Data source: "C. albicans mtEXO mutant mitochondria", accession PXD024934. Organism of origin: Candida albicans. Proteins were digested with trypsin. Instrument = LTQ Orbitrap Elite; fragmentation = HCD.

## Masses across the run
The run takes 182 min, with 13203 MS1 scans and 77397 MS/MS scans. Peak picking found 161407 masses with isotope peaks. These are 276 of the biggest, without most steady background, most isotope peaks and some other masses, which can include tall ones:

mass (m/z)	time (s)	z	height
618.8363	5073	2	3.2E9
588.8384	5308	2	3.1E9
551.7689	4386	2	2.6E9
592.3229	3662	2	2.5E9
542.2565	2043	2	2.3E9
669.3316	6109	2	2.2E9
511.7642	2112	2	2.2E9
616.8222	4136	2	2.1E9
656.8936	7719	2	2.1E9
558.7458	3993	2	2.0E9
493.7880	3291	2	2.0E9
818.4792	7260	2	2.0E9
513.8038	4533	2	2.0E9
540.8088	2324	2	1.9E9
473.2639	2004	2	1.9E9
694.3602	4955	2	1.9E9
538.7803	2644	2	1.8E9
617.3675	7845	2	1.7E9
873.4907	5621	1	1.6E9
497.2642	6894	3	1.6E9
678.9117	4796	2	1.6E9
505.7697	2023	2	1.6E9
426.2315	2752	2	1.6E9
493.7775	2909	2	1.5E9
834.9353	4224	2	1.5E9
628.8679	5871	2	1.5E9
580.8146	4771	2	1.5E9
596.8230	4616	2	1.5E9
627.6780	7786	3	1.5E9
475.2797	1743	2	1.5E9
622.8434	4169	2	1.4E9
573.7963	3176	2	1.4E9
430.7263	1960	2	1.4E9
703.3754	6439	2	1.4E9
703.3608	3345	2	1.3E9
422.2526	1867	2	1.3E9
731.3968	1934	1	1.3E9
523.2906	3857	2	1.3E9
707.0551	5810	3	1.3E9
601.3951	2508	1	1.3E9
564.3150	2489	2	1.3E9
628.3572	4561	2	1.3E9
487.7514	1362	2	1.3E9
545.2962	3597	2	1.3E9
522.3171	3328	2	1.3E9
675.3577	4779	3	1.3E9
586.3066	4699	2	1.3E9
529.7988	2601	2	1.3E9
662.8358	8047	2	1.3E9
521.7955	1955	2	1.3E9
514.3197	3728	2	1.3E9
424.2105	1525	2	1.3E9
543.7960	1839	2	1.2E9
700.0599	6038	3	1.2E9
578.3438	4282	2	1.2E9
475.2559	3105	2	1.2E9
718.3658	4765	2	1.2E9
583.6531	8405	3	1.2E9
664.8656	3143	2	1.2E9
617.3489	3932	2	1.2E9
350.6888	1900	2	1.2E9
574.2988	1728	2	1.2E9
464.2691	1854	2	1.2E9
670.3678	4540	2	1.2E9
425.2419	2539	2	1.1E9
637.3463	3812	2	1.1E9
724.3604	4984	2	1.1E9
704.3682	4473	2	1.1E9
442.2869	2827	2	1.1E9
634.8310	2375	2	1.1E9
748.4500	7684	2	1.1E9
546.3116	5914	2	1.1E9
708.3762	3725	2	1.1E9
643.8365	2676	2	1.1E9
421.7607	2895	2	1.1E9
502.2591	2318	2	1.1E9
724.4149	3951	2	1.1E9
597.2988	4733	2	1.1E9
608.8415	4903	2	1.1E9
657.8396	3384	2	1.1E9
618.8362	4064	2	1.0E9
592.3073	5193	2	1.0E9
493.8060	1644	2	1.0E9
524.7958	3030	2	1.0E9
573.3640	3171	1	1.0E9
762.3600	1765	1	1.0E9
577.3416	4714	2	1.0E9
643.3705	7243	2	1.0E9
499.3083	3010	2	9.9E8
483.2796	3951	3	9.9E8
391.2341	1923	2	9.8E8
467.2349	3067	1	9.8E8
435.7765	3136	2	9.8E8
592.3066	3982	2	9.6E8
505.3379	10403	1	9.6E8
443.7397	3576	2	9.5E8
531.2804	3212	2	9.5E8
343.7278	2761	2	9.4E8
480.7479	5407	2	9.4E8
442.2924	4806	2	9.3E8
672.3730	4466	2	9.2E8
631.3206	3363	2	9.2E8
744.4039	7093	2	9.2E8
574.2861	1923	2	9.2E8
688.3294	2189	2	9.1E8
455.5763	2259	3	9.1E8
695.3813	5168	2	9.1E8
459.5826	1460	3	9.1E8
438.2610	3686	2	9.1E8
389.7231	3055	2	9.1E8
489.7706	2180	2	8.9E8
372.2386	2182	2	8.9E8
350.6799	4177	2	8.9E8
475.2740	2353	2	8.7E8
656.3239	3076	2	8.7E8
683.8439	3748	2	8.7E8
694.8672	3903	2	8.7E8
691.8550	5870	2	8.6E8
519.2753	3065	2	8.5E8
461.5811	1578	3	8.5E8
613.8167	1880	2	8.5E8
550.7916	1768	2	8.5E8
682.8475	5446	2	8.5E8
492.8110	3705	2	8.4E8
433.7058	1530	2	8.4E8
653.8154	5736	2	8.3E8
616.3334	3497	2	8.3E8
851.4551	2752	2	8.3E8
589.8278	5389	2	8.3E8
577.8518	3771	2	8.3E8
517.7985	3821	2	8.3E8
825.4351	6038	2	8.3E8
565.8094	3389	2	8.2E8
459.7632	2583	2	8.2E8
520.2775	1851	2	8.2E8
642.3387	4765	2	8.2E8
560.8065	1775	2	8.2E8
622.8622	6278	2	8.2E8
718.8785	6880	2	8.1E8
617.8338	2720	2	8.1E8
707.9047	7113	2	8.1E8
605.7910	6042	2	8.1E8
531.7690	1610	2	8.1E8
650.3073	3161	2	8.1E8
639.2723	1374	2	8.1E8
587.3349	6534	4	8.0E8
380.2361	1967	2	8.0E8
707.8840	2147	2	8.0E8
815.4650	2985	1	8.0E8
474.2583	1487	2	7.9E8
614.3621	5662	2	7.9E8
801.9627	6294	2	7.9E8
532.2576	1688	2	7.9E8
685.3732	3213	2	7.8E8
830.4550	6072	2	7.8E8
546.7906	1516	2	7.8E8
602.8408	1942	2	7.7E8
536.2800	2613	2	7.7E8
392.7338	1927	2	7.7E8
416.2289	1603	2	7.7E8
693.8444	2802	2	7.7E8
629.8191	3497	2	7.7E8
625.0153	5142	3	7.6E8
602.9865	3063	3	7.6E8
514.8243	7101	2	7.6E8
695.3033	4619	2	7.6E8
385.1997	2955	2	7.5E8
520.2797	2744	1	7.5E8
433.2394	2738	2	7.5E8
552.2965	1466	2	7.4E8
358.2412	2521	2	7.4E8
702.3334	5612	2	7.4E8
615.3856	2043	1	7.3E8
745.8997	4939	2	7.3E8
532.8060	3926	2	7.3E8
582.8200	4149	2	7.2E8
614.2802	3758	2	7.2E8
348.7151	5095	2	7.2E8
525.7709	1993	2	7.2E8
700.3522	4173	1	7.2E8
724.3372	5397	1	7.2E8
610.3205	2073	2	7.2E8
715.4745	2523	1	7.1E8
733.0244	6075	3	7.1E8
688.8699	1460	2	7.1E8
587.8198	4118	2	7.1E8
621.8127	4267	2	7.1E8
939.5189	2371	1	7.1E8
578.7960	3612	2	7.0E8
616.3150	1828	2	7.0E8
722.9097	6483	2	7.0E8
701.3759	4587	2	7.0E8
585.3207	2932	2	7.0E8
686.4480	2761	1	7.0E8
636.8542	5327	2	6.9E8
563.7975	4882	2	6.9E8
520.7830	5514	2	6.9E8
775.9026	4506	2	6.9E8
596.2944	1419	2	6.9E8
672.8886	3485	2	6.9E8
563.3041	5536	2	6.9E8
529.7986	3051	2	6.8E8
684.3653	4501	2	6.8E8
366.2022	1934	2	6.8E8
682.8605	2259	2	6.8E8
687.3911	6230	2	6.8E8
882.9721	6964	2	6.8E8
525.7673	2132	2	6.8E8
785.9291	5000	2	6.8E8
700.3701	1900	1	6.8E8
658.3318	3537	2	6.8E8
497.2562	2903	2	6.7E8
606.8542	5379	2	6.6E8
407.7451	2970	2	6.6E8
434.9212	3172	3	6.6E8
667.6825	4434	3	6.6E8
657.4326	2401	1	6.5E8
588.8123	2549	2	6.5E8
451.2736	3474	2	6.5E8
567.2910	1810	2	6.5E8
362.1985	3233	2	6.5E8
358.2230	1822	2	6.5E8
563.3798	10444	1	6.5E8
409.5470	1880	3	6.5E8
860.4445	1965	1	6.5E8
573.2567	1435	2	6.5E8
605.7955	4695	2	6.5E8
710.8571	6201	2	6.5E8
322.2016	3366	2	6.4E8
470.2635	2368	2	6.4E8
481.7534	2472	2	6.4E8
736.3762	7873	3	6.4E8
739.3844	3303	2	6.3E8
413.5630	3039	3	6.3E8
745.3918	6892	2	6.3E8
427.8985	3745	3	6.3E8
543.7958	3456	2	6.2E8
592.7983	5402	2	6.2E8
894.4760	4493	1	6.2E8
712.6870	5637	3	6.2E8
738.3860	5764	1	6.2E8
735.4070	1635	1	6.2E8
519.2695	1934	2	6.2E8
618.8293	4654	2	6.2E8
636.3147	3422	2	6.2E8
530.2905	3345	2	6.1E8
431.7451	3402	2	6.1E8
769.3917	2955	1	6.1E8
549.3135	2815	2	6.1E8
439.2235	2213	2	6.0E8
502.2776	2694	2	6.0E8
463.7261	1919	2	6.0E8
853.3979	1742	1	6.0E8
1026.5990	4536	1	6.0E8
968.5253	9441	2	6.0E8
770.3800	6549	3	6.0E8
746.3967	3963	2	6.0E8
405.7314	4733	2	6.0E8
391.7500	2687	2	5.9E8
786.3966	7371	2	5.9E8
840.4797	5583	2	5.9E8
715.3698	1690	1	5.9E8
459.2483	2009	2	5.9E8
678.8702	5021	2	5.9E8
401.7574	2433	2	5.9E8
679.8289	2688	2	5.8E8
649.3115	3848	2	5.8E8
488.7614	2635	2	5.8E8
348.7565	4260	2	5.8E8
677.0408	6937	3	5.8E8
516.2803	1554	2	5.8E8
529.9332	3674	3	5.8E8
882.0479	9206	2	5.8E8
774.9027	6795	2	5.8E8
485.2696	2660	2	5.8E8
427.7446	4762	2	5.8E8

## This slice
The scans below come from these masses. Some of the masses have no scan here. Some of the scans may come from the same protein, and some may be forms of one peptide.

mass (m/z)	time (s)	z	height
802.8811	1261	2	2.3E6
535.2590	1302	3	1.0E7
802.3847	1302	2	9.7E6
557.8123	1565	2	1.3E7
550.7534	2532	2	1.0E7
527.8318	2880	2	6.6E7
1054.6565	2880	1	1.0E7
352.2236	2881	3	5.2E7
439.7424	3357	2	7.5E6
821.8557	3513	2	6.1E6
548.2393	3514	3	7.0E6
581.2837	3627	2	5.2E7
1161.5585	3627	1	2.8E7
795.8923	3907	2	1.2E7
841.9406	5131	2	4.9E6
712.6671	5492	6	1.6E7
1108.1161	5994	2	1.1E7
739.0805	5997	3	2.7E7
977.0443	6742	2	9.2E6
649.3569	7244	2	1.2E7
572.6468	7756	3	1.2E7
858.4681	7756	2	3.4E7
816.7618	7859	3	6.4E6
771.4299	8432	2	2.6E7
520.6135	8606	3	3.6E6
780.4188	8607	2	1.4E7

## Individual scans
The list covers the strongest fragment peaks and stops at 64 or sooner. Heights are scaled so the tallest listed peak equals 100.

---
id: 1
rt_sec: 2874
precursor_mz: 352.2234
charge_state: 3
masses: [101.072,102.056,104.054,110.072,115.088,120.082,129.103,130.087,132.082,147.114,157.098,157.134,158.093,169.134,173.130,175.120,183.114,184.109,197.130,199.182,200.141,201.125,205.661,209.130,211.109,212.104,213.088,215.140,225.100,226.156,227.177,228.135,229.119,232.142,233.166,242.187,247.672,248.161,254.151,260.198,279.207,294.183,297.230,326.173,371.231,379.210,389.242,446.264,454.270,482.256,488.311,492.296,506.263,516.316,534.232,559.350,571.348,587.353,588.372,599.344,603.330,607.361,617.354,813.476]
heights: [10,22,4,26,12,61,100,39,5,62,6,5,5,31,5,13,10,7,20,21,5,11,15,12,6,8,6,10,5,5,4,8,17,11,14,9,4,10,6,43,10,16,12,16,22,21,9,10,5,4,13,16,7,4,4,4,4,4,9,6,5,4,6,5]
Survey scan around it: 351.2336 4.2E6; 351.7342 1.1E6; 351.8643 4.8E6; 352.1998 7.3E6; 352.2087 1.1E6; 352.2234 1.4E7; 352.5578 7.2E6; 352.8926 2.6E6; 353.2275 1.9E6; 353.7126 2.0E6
Explained peaks: {"y1": 147.114, "y2": 260.198, "y3": 389.242, "y4": 488.311, "y5": 617.354, "y7": 813.476, "b2": 242.187, "y1-H2O": 129.103, "y1-NH3": 130.087, "y3-H2O": 371.231, "y5-H2O": 599.344, "b8-NH3^2+": 446.264, "internal PVE": 326.173, "internal KPVE": 454.270, "immonium E": 102.056}
Best match: LKPVEVELK
Chance of being right: 0.99
Other contenders: none found
From: Endoplasmic reticulum vesicle protein 25 (ERV25, Q5A302)

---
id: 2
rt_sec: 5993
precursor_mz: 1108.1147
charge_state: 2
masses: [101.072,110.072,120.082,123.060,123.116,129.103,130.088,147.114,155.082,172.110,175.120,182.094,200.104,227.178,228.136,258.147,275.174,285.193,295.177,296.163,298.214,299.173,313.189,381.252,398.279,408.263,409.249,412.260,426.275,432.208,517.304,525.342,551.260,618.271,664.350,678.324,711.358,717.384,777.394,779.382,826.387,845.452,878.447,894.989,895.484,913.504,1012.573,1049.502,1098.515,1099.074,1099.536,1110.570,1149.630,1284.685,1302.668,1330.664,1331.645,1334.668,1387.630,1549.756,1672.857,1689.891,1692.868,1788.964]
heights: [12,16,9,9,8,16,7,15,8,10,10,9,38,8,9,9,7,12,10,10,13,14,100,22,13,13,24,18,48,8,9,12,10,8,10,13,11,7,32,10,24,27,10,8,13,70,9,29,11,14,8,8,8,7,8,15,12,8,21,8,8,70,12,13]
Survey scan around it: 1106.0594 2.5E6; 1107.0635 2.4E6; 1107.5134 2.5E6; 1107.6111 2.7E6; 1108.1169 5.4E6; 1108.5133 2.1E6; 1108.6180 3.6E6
Explained peaks: {"y1": 147.114, "y2": 275.174, "y4": 517.304, "y6": 717.384, "y8": 913.504, "y9": 1012.573, "y10": 1149.630, "y15": 1689.891, "y15^2+": 845.452, "y16": 1788.964, "y16^2+": 894.989, "b2": 200.104, "b3": 313.189, "b4": 426.275, "b5": 525.342, "y1-H2O": 129.103, "y1-NH3": 130.088, "y2-NH3": 258.147, "y15-NH3": 1672.857, "b2-H2O": 182.094, "b3-H2O": 295.177, "b3-NH3": 296.163, "b4-H2O": 408.263, "b4-NH3": 409.249, "a1": 101.072, "a2": 172.110, "a3": 285.193, "a4": 398.279, "internal LI": 227.178, "internal IN": 228.136, "internal ALI": 298.214, "internal PINESH": 678.324, "immonium H": 110.072, "y16^2+ 13C": 895.484}
Best match: QALIVPINESHVPVAEELQK via the M+1 peak
Chance of being right: 0.99
Other contenders: none found
From: threonine--tRNA ligase (MST1, A0A1D8PCV0)

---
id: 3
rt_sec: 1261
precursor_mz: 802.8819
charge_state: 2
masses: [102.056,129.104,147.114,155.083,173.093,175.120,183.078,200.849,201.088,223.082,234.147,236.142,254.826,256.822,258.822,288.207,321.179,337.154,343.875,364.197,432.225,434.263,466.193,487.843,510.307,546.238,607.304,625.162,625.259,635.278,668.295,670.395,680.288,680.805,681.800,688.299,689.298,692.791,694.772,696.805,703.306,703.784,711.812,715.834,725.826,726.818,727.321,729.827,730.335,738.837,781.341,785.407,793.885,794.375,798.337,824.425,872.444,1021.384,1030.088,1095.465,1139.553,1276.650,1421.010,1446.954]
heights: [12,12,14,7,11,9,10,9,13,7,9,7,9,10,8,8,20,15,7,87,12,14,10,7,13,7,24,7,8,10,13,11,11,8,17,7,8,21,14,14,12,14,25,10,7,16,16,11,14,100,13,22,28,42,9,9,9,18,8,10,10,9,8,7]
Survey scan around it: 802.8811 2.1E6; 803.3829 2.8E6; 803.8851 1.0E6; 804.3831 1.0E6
Explained peaks: {"y1": 147.114, "y2": 234.147, "y3": 321.179, "y4": 434.263, "y6": 670.395, "b2": 201.088, "b14^2+": 729.827, "y1-H2O": 129.104, "b2-H2O": 183.078, "a1": 102.056, "a2": 173.093, "parent-NH3^2+": 794.375, "b14^2+ 13C": 730.335}
Best match: EAESSTQSN(deam)HVISSK
Chance of being right: 0.90
Other contenders: none found
From: threonine--tRNA ligase (MST1, A0A1D8PCV0)

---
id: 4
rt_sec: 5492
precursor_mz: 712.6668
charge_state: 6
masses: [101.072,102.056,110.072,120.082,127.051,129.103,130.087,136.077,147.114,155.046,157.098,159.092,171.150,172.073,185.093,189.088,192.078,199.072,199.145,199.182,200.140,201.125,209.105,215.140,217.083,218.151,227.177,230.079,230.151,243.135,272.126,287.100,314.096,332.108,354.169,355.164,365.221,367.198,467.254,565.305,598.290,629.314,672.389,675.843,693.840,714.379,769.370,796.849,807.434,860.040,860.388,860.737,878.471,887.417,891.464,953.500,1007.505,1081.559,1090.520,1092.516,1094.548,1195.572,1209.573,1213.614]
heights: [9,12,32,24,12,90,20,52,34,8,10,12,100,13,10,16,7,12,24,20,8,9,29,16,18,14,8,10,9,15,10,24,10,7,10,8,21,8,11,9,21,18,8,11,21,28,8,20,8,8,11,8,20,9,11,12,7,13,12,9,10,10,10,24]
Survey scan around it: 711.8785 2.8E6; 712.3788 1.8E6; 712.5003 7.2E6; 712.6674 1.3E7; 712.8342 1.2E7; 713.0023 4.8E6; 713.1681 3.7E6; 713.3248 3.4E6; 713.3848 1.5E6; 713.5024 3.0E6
Explained peaks: {"y1": 147.114, "y2": 218.151, "y3": 365.221, "y6": 769.370, "y9": 1090.520, "y13^2+": 796.849, "b2": 199.145, "y1-H2O": 129.103, "y1-NH3": 130.087, "y2-H2O": 200.140, "y2-NH3": 201.125, "a2": 171.150, "internal GND": 287.100, "immonium E": 102.056, "immonium H": 110.072, "immonium F": 120.082, "immonium Y": 136.077}
Best match: VVGNDITKEEYTDNIEEHEYGLKPMNC(cam)PSHC(cam)MIFAK via the M+2 peak
Chance of being right: 0.45
Other contenders: VVGN(deam)DITKEEYTDNIEEHEYGLKPMNC(cam)PSHC(cam)MIFAK via the M+1 peak (0.05); VVGNDITKEEYTDN(deam)IEEHEYGLKPMNC(cam)PSHC(cam)MIFAK via the M+1 peak (0.05)
From: threonine--tRNA ligase (MST1, A0A1D8PCV0), if the peptide is right

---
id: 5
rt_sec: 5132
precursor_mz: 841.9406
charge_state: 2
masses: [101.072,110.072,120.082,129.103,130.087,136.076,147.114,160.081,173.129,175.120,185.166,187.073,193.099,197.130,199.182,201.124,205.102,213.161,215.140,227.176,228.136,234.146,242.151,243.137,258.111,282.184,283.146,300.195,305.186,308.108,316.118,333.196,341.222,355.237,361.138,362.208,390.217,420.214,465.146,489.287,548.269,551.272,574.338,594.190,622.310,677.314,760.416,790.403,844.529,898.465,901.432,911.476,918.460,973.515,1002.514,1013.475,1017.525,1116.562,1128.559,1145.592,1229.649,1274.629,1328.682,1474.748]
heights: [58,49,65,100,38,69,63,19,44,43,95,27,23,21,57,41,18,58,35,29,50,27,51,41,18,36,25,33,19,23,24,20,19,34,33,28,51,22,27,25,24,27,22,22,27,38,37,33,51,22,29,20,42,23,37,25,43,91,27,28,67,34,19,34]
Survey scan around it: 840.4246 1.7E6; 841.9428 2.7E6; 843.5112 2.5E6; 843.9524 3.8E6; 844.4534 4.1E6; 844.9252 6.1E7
Explained peaks: {"y1": 147.114, "y2": 234.146, "y5": 551.272, "y6": 622.310, "y8": 898.465, "y9": 1013.475, "b2": 227.176, "b3": 355.237, "y1-H2O": 129.103, "y1-NH3": 130.087, "a2": 199.182, "immonium Q": 101.072, "immonium Y": 136.076}
Best match: ILQNSIDYLATTDSK via the M+1 peak
Chance of being right: 0.98
Other contenders: none found
From: UBA domain-containing protein (CAALFM_C101540WA, Q5A8Z2)

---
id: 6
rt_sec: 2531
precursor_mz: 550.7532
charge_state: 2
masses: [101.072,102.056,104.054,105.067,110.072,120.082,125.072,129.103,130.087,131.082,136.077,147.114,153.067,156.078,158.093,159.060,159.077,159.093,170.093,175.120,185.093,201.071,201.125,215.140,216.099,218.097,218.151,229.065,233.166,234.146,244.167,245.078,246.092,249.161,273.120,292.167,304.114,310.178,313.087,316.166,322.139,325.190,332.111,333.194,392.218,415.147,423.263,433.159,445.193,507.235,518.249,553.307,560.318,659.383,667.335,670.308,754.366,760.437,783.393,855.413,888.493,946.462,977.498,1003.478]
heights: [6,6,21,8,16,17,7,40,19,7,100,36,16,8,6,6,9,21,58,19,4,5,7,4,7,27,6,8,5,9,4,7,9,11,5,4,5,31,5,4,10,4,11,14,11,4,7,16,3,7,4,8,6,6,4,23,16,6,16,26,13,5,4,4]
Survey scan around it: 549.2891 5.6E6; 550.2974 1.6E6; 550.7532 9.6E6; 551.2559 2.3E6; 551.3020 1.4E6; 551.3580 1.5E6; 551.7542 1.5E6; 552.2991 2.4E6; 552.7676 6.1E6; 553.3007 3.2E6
Explained peaks: {"y1": 147.114, "y2": 310.178, "y3": 423.263, "y5": 667.335, "y6": 754.366, "y7": 855.413, "b2": 246.092, "y1-H2O": 129.103, "y1-NH3": 130.087, "y2-H2O": 292.167, "b2-NH3": 229.065, "a2": 218.097, "internal TSD": 304.114, "internal SDE": 332.111, "internal TSDE": 433.159, "internal SDEI": 445.193, "immonium E": 102.056, "immonium M": 104.054, "immonium Y": 136.077}
Best match: NMTSDEIYK
Chance of being right: 0.99
Other contenders: none found
From: threonine--tRNA ligase (MST1, A0A1D8PCV0)

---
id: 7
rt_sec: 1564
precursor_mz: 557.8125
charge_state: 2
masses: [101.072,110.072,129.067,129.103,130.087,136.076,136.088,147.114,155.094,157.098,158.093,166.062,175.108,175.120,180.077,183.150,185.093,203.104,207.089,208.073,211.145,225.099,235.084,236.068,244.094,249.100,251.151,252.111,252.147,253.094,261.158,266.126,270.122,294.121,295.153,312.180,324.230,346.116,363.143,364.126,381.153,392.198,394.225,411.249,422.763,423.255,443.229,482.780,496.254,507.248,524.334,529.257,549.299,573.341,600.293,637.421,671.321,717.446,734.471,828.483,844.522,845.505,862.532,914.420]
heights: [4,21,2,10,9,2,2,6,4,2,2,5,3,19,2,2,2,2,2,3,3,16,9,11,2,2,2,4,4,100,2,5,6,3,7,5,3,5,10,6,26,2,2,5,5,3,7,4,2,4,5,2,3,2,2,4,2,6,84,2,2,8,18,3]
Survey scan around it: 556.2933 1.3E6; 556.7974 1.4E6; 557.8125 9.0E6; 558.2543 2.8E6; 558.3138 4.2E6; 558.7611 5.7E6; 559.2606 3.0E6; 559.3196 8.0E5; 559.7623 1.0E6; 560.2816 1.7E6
Explained peaks: {"y1": 175.120, "y2": 312.180, "y3": 411.249, "y4": 524.334, "y5": 637.421, "y6": 734.471, "y7": 862.532, "b2": 253.094, "b3": 381.153, "y1-NH3": 158.093, "y2-NH3": 295.153, "y3-NH3": 394.225, "y6-NH3": 717.446, "y7-NH3": 845.505, "y7-NH3^2+": 423.255, "b2-H2O": 235.084, "b3-H2O": 363.143, "b3-NH3": 364.126, "a2": 225.099, "parent-NH3^2+": 549.299, "internal PI-CO": 183.150, "internal PI": 211.145, "internal HQ": 266.126, "internal PIL": 324.230, "immonium Q": 101.072, "immonium H": 110.072}
Best match: DHQPILVHR
Chance of being right: 0.99
Other contenders: none found
From: threonine--tRNA ligase (MST1, A0A1D8PCV0)

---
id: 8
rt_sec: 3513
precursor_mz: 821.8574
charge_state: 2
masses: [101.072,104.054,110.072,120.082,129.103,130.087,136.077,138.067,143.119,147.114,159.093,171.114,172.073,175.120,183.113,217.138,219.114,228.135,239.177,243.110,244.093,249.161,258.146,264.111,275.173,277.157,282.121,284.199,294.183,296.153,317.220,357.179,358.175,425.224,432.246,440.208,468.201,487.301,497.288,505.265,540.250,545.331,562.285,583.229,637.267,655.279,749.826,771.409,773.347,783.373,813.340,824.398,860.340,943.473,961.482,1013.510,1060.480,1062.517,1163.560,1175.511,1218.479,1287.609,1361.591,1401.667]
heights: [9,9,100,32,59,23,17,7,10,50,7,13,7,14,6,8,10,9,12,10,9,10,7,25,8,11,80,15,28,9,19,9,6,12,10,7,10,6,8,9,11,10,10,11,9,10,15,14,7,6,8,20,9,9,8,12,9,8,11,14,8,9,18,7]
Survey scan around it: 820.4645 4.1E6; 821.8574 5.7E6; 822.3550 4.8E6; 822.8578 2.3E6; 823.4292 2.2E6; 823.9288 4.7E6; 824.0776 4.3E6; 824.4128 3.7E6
Explained peaks: {"y1": 147.114, "y2": 294.183, "y3": 425.224, "y4": 540.250, "y5": 655.279, "y6": 783.373, "y8": 1060.480, "y9": 1175.511, "y10": 1361.591, "y11^2+": 749.826, "b3": 282.121, "b4": 468.201, "b5": 583.229, "b7": 860.340, "b10": 1218.479, "y1-H2O": 129.103, "y1-NH3": 130.087, "y2-NH3": 277.157, "y5-H2O": 637.267, "b3-H2O": 264.111, "a4": 440.208, "parent-NH3^2+": 813.340, "immonium M": 104.054, "immonium H": 110.072, "immonium F": 120.082, "immonium Y": 136.077, "immonium W": 159.093}
Best match: SGHWDNYKDDMFK
Chance of being right: 0.99
Other contenders: none found
From: threonine--tRNA ligase (MST1, A0A1D8PCV0)

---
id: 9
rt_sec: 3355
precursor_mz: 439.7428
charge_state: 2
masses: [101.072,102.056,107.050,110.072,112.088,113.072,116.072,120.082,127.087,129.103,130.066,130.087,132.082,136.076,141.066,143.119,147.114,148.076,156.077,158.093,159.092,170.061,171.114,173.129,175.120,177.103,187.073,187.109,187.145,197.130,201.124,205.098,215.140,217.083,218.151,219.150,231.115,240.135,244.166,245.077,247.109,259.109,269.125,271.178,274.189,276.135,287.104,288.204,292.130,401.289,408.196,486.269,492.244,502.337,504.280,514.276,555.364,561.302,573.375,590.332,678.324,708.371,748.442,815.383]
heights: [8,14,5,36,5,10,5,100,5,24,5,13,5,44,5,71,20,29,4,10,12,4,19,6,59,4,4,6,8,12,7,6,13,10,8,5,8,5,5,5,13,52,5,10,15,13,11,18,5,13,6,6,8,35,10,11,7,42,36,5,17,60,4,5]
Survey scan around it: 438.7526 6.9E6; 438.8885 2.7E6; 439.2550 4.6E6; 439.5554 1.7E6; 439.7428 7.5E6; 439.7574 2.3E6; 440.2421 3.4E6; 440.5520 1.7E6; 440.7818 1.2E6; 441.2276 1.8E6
Explained peaks: {"y1": 175.120, "y4": 504.280, "y5": 561.302, "y6": 708.371, "b2": 171.114, "y1-NH3": 158.093, "y4-H2O": 486.269, "a2": 143.119, "internal FGS": 292.130, "immonium E": 102.056, "immonium R-NH3": 112.088, "immonium F": 120.082}
Best match: AVFGSLER
Chance of being right: 0.95
Other contenders: none found
From: threonine--tRNA ligase (MST1, A0A1D8PCV0)

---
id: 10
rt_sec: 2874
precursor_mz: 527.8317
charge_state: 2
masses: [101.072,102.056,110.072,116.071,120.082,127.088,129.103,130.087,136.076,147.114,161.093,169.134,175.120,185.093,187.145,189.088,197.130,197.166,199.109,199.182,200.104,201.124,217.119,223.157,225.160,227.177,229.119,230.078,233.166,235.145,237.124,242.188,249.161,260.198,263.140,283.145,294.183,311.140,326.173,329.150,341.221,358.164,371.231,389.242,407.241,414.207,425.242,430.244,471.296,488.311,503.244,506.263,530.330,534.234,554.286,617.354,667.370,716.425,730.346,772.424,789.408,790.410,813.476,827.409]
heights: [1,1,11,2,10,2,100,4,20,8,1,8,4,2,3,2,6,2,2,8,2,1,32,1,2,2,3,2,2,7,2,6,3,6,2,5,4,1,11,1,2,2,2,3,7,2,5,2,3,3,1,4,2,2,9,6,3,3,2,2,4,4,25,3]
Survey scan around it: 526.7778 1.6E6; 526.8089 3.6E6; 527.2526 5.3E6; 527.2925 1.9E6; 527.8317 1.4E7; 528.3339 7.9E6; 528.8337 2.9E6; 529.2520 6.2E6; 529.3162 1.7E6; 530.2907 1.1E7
The same neutral mass as scan 1, at another charge and at about the same time. The peaks in common include that scan's b2, y1, y2, y3, y4, y5 and y7.
Explained peaks: {"y1": 147.114, "y2": 260.198, "y3": 389.242, "y4": 488.311, "y5": 617.354, "y6": 716.425, "y7": 813.476, "y7^2+": 407.241, "b2": 242.188, "y1-H2O": 129.103, "y1-NH3": 130.087, "y3-H2O": 371.231, "b2-NH3": 225.160, "immonium E": 102.056}
Best match: LKPVEVELK
Chance of being right: 0.99
Other contenders: none found
From: Endoplasmic reticulum vesicle protein 25 (ERV25, Q5A302)

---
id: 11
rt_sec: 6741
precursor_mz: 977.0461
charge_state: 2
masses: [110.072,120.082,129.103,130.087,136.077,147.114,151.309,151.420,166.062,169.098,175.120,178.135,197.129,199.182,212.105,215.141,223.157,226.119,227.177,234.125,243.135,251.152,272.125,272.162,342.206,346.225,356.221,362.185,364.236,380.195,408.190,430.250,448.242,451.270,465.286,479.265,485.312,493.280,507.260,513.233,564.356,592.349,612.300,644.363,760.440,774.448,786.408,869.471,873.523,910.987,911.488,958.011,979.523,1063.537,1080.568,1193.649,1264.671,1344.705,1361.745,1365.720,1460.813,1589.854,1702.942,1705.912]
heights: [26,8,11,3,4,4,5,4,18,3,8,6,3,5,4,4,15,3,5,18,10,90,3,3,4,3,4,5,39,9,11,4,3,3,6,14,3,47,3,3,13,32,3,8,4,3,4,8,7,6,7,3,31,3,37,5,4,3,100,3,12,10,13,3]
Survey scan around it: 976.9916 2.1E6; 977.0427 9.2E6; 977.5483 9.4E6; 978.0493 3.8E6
Explained peaks: {"y1": 175.120, "y5": 644.363, "y7": 869.471, "y9": 1080.568, "y10": 1193.649, "y12": 1361.745, "y13": 1460.813, "y14": 1589.854, "y15": 1702.942, "b2": 251.152, "b3": 364.236, "b4": 493.280, "b5": 592.349, "b7": 760.440, "b8": 873.523, "y9-NH3": 1063.537, "b3-H2O": 346.225, "a2": 223.157, "a4": 465.286, "a5": 564.356, "internal PA": 169.098, "internal VP": 197.129, "internal PN": 212.105, "internal LE-CO": 215.141, "internal PQ": 226.119, "internal LE": 243.135, "internal LEV": 342.206, "internal HLE-H2O": 362.185, "internal HLE": 380.195, "internal HLEV": 479.265, "immonium H": 110.072}
Best match: LHLEVPALPNPQPVC(cam)IR
Chance of being right: 0.99
Other contenders: none found
From: Endoplasmic reticulum vesicle protein 25 (ERV25, Q5A302)

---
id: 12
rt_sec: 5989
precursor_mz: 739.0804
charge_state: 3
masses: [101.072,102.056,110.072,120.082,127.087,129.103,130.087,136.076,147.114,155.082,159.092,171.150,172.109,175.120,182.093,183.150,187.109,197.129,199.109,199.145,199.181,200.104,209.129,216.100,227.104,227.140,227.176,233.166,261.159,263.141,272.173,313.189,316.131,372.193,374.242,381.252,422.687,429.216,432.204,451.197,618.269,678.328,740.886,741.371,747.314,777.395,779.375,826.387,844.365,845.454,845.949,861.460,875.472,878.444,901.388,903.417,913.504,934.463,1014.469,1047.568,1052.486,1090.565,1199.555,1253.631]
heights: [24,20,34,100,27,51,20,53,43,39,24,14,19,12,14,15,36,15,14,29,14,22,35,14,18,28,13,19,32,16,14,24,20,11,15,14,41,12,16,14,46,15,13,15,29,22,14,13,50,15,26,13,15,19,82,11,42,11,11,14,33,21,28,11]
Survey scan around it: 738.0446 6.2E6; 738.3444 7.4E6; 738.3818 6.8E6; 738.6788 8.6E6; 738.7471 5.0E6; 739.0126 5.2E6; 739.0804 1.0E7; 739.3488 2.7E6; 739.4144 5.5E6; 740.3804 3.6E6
Explained peaks: {"y1": 147.114, "y8": 913.504, "y15^2+": 845.454, "b2": 200.104, "b3": 313.189, "y1-H2O": 129.103, "y1-NH3": 130.087, "b2-H2O": 182.093, "a1": 101.072, "a2": 172.109, "immonium E": 102.056, "immonium H": 110.072, "y15^2+ 13C": 845.949}
Best match: QALIVPINESHVPVAEELQK via the M+1 peak
Chance of being right: 0.55
Other contenders: none found
From: threonine--tRNA ligase (MST1, A0A1D8PCV0), if the peptide is right

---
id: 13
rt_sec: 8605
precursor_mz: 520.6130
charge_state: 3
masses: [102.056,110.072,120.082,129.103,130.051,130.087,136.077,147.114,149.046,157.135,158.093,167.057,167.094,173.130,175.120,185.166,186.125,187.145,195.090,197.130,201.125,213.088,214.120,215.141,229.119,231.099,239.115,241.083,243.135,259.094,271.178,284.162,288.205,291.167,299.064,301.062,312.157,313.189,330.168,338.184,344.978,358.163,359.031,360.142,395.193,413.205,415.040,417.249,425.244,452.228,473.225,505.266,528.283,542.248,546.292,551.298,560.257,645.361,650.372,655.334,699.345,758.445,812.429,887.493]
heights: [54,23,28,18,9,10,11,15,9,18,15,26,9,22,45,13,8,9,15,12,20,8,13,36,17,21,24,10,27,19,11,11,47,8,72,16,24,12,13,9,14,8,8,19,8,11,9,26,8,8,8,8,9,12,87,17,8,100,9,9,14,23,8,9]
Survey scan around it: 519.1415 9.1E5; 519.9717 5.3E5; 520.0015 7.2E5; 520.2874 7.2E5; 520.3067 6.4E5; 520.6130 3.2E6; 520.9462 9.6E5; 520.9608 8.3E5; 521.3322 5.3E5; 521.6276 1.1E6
Explained peaks: {"y1": 175.120, "y2": 288.205, "y3": 417.249, "y4": 546.292, "y5": 645.361, "y6": 758.445, "y7": 887.493, "b2": 243.135, "b3": 330.168, "y1-NH3": 158.093, "y2-NH3": 271.178, "y4-H2O": 528.283, "b3-H2O": 312.157, "b4-H2O": 425.244, "b6-H2O": 655.334, "a2": 215.141, "internal VEE": 358.163, "internal TEE": 360.142, "internal ITEE": 473.225, "immonium E": 102.056}
Best match: IESITEEIVEELR
Chance of being right: 0.99
Other contenders: none found
From: Endoplasmic reticulum vesicle protein 25 (ERV25, Q5A302)
Further peaks fit a co-eluting peptide: THVNVVVIGHVDSGK/3 at m/z 520.96, with y1 147.114, b2 239.115, y3 291.167, b3 338.184, b4 452.228, y5 505.266, b5 551.298, y7 699.345, y8 812.429

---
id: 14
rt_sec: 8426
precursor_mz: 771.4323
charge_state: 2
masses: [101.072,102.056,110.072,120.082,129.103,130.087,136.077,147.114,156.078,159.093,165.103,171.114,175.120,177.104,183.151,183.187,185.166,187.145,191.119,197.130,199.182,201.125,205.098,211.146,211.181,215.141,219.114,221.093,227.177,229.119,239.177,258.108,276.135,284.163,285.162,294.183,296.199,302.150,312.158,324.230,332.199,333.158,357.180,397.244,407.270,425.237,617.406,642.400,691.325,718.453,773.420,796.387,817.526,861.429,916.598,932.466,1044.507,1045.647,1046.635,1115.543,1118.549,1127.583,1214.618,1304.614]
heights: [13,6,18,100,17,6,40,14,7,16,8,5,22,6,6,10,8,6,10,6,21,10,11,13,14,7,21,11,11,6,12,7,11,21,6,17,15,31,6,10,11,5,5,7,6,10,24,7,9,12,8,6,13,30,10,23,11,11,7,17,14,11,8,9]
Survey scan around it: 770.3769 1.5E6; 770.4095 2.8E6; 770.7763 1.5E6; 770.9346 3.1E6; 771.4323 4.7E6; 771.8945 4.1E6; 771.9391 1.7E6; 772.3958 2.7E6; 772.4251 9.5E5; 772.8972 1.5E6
Explained peaks: {"y1": 147.114, "y2": 294.183, "y3": 407.270, "y5": 617.406, "y6": 718.453, "y7": 817.526, "y8": 916.598, "y9": 1045.647, "b2": 221.093, "y1-H2O": 129.103, "y1-NH3": 130.087, "internal PLI": 324.230, "internal GFQ": 333.158, "internal QEV": 357.180, "internal VVTP": 397.244, "immonium Q": 101.072, "immonium E": 102.056, "immonium F": 120.082, "immonium Y": 136.077}
Best match: YGFQEVVTPLIFK via the M+1 peak
Chance of being right: 0.99
Other contenders: none found
From: threonine--tRNA ligase (MST1, A0A1D8PCV0)

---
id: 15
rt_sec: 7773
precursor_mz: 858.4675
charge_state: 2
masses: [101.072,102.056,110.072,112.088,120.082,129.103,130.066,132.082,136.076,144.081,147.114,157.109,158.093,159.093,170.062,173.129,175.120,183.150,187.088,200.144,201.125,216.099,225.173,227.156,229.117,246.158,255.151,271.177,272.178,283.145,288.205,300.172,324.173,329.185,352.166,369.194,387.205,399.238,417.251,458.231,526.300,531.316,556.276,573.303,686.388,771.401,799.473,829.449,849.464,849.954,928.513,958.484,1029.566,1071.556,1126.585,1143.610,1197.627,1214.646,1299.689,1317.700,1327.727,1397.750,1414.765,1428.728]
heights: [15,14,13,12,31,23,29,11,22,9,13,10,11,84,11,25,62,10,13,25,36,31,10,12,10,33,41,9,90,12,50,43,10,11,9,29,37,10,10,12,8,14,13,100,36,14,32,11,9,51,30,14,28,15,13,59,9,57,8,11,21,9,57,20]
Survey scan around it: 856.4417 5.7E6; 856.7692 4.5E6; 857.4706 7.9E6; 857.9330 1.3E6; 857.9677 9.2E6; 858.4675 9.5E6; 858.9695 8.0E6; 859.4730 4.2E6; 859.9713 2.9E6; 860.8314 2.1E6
Compared with scan 13, the neutral mass is about 156.10 Da heavier. Shared peaks include scan 13's y1, y2 and y3. Shifted by that mass: that scan's b2 to 399.238 (b3 here).
Explained peaks: {"y1": 175.120, "y2": 288.205, "y3": 417.251, "y11": 1317.700, "b3": 399.238, "b7": 829.449, "b8": 958.484, "b11": 1299.689, "b12": 1428.728, "y1-H2O": 157.109, "y1-NH3": 158.093, "y2-NH3": 271.177, "parent-H2O^2+": 849.464, "parent-NH3^2+": 849.954, "immonium E": 102.056, "immonium R-NH3": 112.088}
Best match: RIESITEEIVEELR
Chance of being right: 0.99
Other contenders: none found
From: Endoplasmic reticulum vesicle protein 25 (ERV25, Q5A302)

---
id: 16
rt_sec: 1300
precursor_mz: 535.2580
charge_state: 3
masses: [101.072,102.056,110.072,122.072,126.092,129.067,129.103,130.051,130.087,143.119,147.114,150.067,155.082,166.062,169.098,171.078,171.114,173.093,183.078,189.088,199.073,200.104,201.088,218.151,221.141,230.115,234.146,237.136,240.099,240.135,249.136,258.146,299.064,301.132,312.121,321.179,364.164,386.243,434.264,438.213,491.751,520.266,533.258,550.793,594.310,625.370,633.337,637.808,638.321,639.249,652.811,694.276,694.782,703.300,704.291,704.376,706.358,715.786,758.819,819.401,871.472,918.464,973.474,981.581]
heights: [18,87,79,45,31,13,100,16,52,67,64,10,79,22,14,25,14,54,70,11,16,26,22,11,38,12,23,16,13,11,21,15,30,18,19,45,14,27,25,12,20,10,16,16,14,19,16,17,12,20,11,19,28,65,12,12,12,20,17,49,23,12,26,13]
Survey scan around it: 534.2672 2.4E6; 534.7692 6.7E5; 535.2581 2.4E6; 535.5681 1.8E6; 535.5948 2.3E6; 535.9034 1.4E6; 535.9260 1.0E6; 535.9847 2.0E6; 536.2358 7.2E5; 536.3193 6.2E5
Against scan 3, the neutral mass is about 1.00 Da lighter. Recurring here: scan 3's b2, y1, y2, y3 and y4.
Explained peaks: {"y1": 147.114, "y2": 234.146, "y3": 321.179, "y4": 434.264, "y8": 871.472, "y10^2+": 550.793, "y11^2+": 594.310, "b2": 201.088, "y1-H2O": 129.103, "y1-NH3": 130.087, "y9-NH3^2+": 491.751, "b2-H2O": 183.078, "b3-H2O": 312.121, "a1": 102.056, "a2": 173.093, "internal SNHV": 438.213, "immonium Q": 101.072, "immonium H": 110.072}
Best match: EAESSTQSNHVISSK
Chance of being right: 0.99
Other contenders: none found
From: threonine--tRNA ligase (MST1, A0A1D8PCV0)

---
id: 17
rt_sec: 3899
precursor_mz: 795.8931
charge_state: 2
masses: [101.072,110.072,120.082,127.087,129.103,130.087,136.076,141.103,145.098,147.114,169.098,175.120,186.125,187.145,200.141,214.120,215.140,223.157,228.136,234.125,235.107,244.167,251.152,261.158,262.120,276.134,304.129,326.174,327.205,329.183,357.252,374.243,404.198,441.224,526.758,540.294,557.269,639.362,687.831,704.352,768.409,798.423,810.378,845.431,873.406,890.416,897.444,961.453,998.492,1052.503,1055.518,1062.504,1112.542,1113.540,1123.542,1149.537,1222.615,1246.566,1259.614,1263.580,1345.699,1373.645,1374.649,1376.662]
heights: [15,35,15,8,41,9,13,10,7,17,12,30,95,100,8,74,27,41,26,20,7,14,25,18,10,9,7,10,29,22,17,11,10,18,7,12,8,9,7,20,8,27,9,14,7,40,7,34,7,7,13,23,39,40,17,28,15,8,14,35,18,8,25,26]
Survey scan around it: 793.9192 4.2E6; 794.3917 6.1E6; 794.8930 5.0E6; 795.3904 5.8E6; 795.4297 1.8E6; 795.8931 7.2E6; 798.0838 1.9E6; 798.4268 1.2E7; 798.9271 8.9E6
Explained peaks: {"y1": 175.120, "y6": 704.352, "y8": 890.416, "y9": 961.453, "y10": 1062.504, "y11": 1149.537, "y12": 1263.580, "y13": 1376.662, "b2": 214.120, "b3": 327.205, "a2": 186.125}
Best match: NVLNSTAGEGNWATR via the M+1 peak
Chance of being right: 0.99
Other contenders: none found
From: threonine--tRNA ligase (MST1, A0A1D8PCV0)

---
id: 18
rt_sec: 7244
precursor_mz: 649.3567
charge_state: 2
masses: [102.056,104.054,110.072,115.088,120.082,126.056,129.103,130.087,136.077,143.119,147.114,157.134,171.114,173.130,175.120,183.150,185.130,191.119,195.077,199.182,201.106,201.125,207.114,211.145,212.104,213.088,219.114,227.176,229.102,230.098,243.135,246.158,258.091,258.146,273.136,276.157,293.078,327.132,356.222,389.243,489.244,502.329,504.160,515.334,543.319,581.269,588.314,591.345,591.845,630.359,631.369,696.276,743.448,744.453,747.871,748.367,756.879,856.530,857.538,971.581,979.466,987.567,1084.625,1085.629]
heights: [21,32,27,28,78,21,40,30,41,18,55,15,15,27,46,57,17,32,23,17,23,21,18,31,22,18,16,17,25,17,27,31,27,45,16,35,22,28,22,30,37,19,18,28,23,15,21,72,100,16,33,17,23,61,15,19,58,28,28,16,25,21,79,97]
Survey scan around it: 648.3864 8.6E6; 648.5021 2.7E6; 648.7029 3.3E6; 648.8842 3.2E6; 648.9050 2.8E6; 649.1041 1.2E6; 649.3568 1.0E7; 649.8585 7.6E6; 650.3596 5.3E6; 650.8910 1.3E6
Explained peaks: {"y1": 147.114, "y2": 276.157, "y3": 389.243, "y4": 502.329, "y5": 631.369, "y6": 744.453, "y7": 857.538, "y8": 971.581, "b2": 212.104, "b3": 327.132, "y1-H2O": 129.103, "y1-NH3": 130.087, "y2-H2O": 258.146, "b2-NH3": 195.077, "internal ILE": 356.222, "immonium E": 102.056}
Best match: NPDNILEIIEK
Chance of being right: 0.99
Other contenders: none found
From: UBA domain-containing protein (CAALFM_C101540WA, Q5A8Z2)
Further peaks fit a co-eluting peptide: IPPMLLDQVIR/2 at m/z 647.89, with y1 175.120, b2 211.145, y4 515.334, y5 630.359, y6 743.448, y7 856.530, y8 987.567, y9 1084.625

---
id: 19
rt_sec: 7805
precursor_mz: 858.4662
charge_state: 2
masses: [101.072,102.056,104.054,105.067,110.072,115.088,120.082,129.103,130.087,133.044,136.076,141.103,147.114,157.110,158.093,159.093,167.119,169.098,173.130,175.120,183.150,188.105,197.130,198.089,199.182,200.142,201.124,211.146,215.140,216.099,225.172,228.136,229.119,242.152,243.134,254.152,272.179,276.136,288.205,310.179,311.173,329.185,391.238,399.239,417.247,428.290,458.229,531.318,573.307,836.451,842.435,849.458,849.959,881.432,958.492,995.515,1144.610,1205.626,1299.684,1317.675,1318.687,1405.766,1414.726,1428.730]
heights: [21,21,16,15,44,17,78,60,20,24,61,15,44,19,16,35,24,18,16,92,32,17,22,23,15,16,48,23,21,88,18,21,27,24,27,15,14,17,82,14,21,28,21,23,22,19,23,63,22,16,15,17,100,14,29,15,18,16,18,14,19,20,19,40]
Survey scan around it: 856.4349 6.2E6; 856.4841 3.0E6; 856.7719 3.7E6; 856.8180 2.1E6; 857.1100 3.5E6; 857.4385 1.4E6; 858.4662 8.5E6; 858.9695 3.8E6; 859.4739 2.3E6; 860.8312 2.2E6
Same precursor as scan 15. Shared peaks include that scan's b3, b8, b11, b12, y1, y2 and y3.
Explained peaks: {"y1": 175.120, "y2": 288.205, "y3": 417.247, "b3": 399.239, "b8": 958.492, "b11": 1299.684, "b12": 1428.730, "y1-H2O": 157.110, "y1-NH3": 158.093, "parent-H2O^2+": 849.458, "parent-NH3^2+": 849.959, "immonium E": 102.056}
Best match: RIESITEEIVEELR
Chance of being right: 0.90
Other contenders: none found
From: Endoplasmic reticulum vesicle protein 25 (ERV25, Q5A302)

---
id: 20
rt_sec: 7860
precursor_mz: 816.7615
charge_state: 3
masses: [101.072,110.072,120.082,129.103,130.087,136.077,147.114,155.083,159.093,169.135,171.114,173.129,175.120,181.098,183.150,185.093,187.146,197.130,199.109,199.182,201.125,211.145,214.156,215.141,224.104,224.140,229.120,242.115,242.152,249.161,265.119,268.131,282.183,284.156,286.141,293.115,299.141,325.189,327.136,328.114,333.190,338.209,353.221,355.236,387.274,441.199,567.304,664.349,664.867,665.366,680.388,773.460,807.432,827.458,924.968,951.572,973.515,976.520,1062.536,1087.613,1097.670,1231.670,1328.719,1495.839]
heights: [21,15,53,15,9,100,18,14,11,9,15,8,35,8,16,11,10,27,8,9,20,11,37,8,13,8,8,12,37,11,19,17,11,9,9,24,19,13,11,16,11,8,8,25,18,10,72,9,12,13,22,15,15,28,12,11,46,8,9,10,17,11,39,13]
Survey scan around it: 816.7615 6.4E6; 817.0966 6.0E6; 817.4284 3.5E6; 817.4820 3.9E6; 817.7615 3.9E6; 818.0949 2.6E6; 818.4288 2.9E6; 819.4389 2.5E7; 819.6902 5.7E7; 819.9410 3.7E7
Explained peaks: {"y1": 175.120, "y3": 333.190, "y5": 567.304, "y5^2+": 284.156, "y6": 680.388, "y7": 827.458, "y9": 1087.613, "y11": 1231.670, "y12": 1328.719, "y12^2+": 664.867, "y15^2+": 807.432, "b2": 242.152, "b3": 355.236, "b2-H2O": 224.140, "b3-NH3": 338.209, "a1": 101.072, "a2": 214.156, "internal PG": 155.083, "internal PT-CO": 171.114, "internal SI-CO": 173.129, "internal PT-H2O": 181.098, "internal LP-CO": 183.150, "internal SP": 185.093, "internal PT": 199.109, "internal SI": 201.125, "internal LP": 211.145, "internal SPG-H2O": 224.104, "internal SPG": 242.115, "internal YT": 265.119, "internal PTS-H2O": 268.131, "internal PTS": 286.141, "immonium H": 110.072, "immonium F": 120.082, "immonium Y": 136.077, "y12^2+ 13C": 665.366}
Best match: QLLYTTDPTSPGSIFFLPHGTR
Chance of being right: 0.99
Other contenders: none found
From: threonine--tRNA ligase (MST1, A0A1D8PCV0)

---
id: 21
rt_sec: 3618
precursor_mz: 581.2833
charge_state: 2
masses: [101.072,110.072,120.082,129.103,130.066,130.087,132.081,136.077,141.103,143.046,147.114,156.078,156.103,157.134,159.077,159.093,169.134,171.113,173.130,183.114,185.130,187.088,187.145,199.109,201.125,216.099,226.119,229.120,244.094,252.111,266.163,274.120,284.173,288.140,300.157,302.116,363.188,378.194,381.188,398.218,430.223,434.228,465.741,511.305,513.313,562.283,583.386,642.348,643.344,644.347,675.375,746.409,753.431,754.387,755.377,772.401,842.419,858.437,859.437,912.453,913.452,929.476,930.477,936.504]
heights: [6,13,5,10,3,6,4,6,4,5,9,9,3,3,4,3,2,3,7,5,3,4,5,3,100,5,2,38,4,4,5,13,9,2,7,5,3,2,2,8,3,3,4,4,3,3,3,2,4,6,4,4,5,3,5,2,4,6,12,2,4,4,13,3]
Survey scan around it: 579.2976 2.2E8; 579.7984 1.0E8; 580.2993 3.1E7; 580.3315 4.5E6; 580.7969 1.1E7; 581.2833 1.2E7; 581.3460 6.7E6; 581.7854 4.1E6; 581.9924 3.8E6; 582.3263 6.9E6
Explained peaks: {"y1": 147.114, "y3": 363.188, "y4": 434.228, "y5": 562.283, "y6": 675.375, "y7": 746.409, "b2": 302.116, "y1-H2O": 129.103, "y1-NH3": 130.087, "a2": 274.120, "immonium Q": 101.072, "immonium W": 159.093}
Best match: DWNALQASEK
Chance of being right: 0.90
Other contenders: none found
From: Endoplasmic reticulum vesicle protein 25 (ERV25, Q5A302)

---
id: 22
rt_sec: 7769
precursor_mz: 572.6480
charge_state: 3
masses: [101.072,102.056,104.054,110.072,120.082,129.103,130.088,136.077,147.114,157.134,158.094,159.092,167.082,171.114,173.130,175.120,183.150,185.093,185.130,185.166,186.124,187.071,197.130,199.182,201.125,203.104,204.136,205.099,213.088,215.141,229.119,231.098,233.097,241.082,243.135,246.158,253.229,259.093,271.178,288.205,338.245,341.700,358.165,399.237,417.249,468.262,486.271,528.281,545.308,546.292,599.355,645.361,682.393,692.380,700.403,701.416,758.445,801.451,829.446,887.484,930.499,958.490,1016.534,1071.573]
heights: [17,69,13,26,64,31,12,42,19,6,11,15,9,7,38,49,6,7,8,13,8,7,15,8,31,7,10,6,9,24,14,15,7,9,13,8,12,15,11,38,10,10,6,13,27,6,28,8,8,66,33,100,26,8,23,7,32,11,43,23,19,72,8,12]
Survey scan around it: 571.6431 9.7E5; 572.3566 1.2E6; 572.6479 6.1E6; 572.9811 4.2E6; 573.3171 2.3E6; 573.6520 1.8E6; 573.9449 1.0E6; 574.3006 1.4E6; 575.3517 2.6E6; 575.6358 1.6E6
The same neutral mass as scan 15, at another charge and at about the same time. Recurring here: scan 15's b3, b7, b8, y1, y2 and y3.
Explained peaks: {"y1": 175.120, "y2": 288.205, "y3": 417.249, "y4": 546.292, "y5": 645.361, "y6": 758.445, "y7": 887.484, "y8": 1016.534, "b3": 399.237, "b4": 486.271, "b5": 599.355, "b6": 700.403, "b7": 829.446, "b8": 958.490, "b9": 1071.573, "y1-NH3": 158.094, "y2-NH3": 271.178, "y4-H2O": 528.281, "b4-H2O": 468.262, "b6-H2O": 682.393, "b6-H2O^2+": 341.700, "a7": 801.451, "a8": 930.499, "internal SI-CO": 173.130, "internal IT-H2O": 197.130, "internal SI": 201.125, "internal TE-CO": 203.104, "internal TE-H2O": 213.088, "internal IT": 215.141, "internal VE": 229.119, "internal TE": 231.098, "internal EE-H2O": 241.082, "internal IE": 243.135, "internal EE": 259.093, "internal VEE": 358.165, "immonium E": 102.056}
Best match: RIESITEEIVEELR
Chance of being right: 0.99
Other contenders: none found
From: Endoplasmic reticulum vesicle protein 25 (ERV25, Q5A302)

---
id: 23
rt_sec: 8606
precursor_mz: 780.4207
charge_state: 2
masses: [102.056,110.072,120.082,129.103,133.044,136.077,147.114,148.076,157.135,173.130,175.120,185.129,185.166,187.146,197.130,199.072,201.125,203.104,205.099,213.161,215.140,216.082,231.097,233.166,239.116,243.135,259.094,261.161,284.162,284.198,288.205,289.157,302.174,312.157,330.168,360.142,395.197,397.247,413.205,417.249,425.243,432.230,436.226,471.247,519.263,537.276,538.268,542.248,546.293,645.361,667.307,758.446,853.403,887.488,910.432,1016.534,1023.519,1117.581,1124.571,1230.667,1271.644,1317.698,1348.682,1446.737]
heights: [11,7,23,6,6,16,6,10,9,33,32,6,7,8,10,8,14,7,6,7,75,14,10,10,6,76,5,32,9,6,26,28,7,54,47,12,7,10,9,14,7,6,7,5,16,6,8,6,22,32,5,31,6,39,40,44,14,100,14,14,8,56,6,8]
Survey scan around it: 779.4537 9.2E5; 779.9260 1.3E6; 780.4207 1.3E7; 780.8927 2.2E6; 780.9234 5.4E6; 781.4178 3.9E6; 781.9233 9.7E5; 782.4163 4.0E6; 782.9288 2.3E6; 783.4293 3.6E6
The same neutral mass as scan 13, in a different charge state and at about the same time. Shared peaks include scan 13's b3, y1, y2, y3, y4, y5, y6 and y7.
Explained peaks: {"y1": 175.120, "y2": 288.205, "y3": 417.249, "y4": 546.293, "y5": 645.361, "y6": 758.446, "y7": 887.488, "y8": 1016.534, "y9": 1117.581, "y10": 1230.667, "y11": 1317.698, "y12": 1446.737, "b2": 243.135, "b3": 330.168, "b3-H2O": 312.157, "b4-H2O": 425.243, "a2": 215.140, "a3": 302.174, "internal SI-CO": 173.130, "internal IV-CO": 185.166, "internal SI": 201.125, "internal TE-CO": 203.104, "internal IV": 213.161, "internal TE": 231.097, "internal EE": 259.094, "internal TEE": 360.142, "internal EEIV": 471.247, "immonium E": 102.056}
Best match: IESITEEIVEELR
Chance of being right: 0.90
Other contenders: none found
From: Endoplasmic reticulum vesicle protein 25 (ERV25, Q5A302)

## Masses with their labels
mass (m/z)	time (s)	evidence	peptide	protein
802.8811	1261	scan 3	EAESSTQSN(deam)HVISSK	MST1
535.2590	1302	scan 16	EAESSTQSNHVISSK	MST1
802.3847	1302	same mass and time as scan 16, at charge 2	EAESSTQSNHVISSK	MST1
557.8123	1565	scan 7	DHQPILVHR	MST1
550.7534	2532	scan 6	NMTSDEIYK	MST1
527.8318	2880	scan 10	LKPVEVELK	ERV25
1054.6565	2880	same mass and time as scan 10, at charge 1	LKPVEVELK	ERV25
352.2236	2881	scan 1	LKPVEVELK	ERV25
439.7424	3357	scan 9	AVFGSLER	MST1
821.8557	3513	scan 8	SGHWDNYKDDMFK	MST1
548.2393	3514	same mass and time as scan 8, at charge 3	SGHWDNYKDDMFK	MST1
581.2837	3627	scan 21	DWNALQASEK	ERV25
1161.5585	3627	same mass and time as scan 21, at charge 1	DWNALQASEK	ERV25
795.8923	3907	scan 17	NVLNSTAGEGNWATR via the M+1 peak	MST1
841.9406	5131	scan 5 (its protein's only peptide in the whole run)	ILQNSIDYLATTDSK via the M+1 peak	UBA domain-containing protein (Q5A8Z2) (rests on one peptide)
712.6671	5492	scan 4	VVGNDITKEEYTDNIEEHEYGLKPMNC(cam)PSHC(cam)MIFAK via the M+2 peak (only a guess)	MST1, if the peptide is right
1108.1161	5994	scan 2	QALIVPINESHVPVAEELQK via the M+1 peak	MST1
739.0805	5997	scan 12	QALIVPINESHVPVAEELQK via the M+1 peak (uncertain)	MST1, if the peptide is right
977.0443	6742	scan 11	LHLEVPALPNPQPVC(cam)IR	ERV25
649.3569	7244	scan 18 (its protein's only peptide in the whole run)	NPDNILEIIEK	UBA domain-containing protein (Q5A8Z2) (rests on one peptide)
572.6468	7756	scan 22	RIESITEEIVEELR	ERV25
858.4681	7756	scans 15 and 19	RIESITEEIVEELR	ERV25
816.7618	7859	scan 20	QLLYTTDPTSPGSIFFLPHGTR	MST1
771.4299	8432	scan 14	YGFQEVVTPLIFK via the M+1 peak	MST1
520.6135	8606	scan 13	IESITEEIVEELR	ERV25
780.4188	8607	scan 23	IESITEEIVEELR	ERV25

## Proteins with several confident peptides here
- Scans 1, 10, 11, 13, 15, 19, 21, 22 and 23: 5 peptides of Endoplasmic reticulum vesicle protein 25 (ERV25, Q5A302). These scans cover residues 22-38 and 131-163 of its 215 residues.
- Scans 2, 3, 6, 7, 8, 9, 14, 16, 17 and 20: 9 peptides of threonine--tRNA ligase (MST1, A0A1D8PCV0). These scans cover residues 25-61, 77-89, 96-108, 245-259, 309-325, 346-365 and 437-445 of its 455 residues. Scans 4 and 12 may belong here too.
- Scans 5 and 18: 2 peptides of UBA domain-containing protein (CAALFM_C101540WA, Q5A8Z2). These scans cover residues 406-420 and 458-468 of its 616 residues.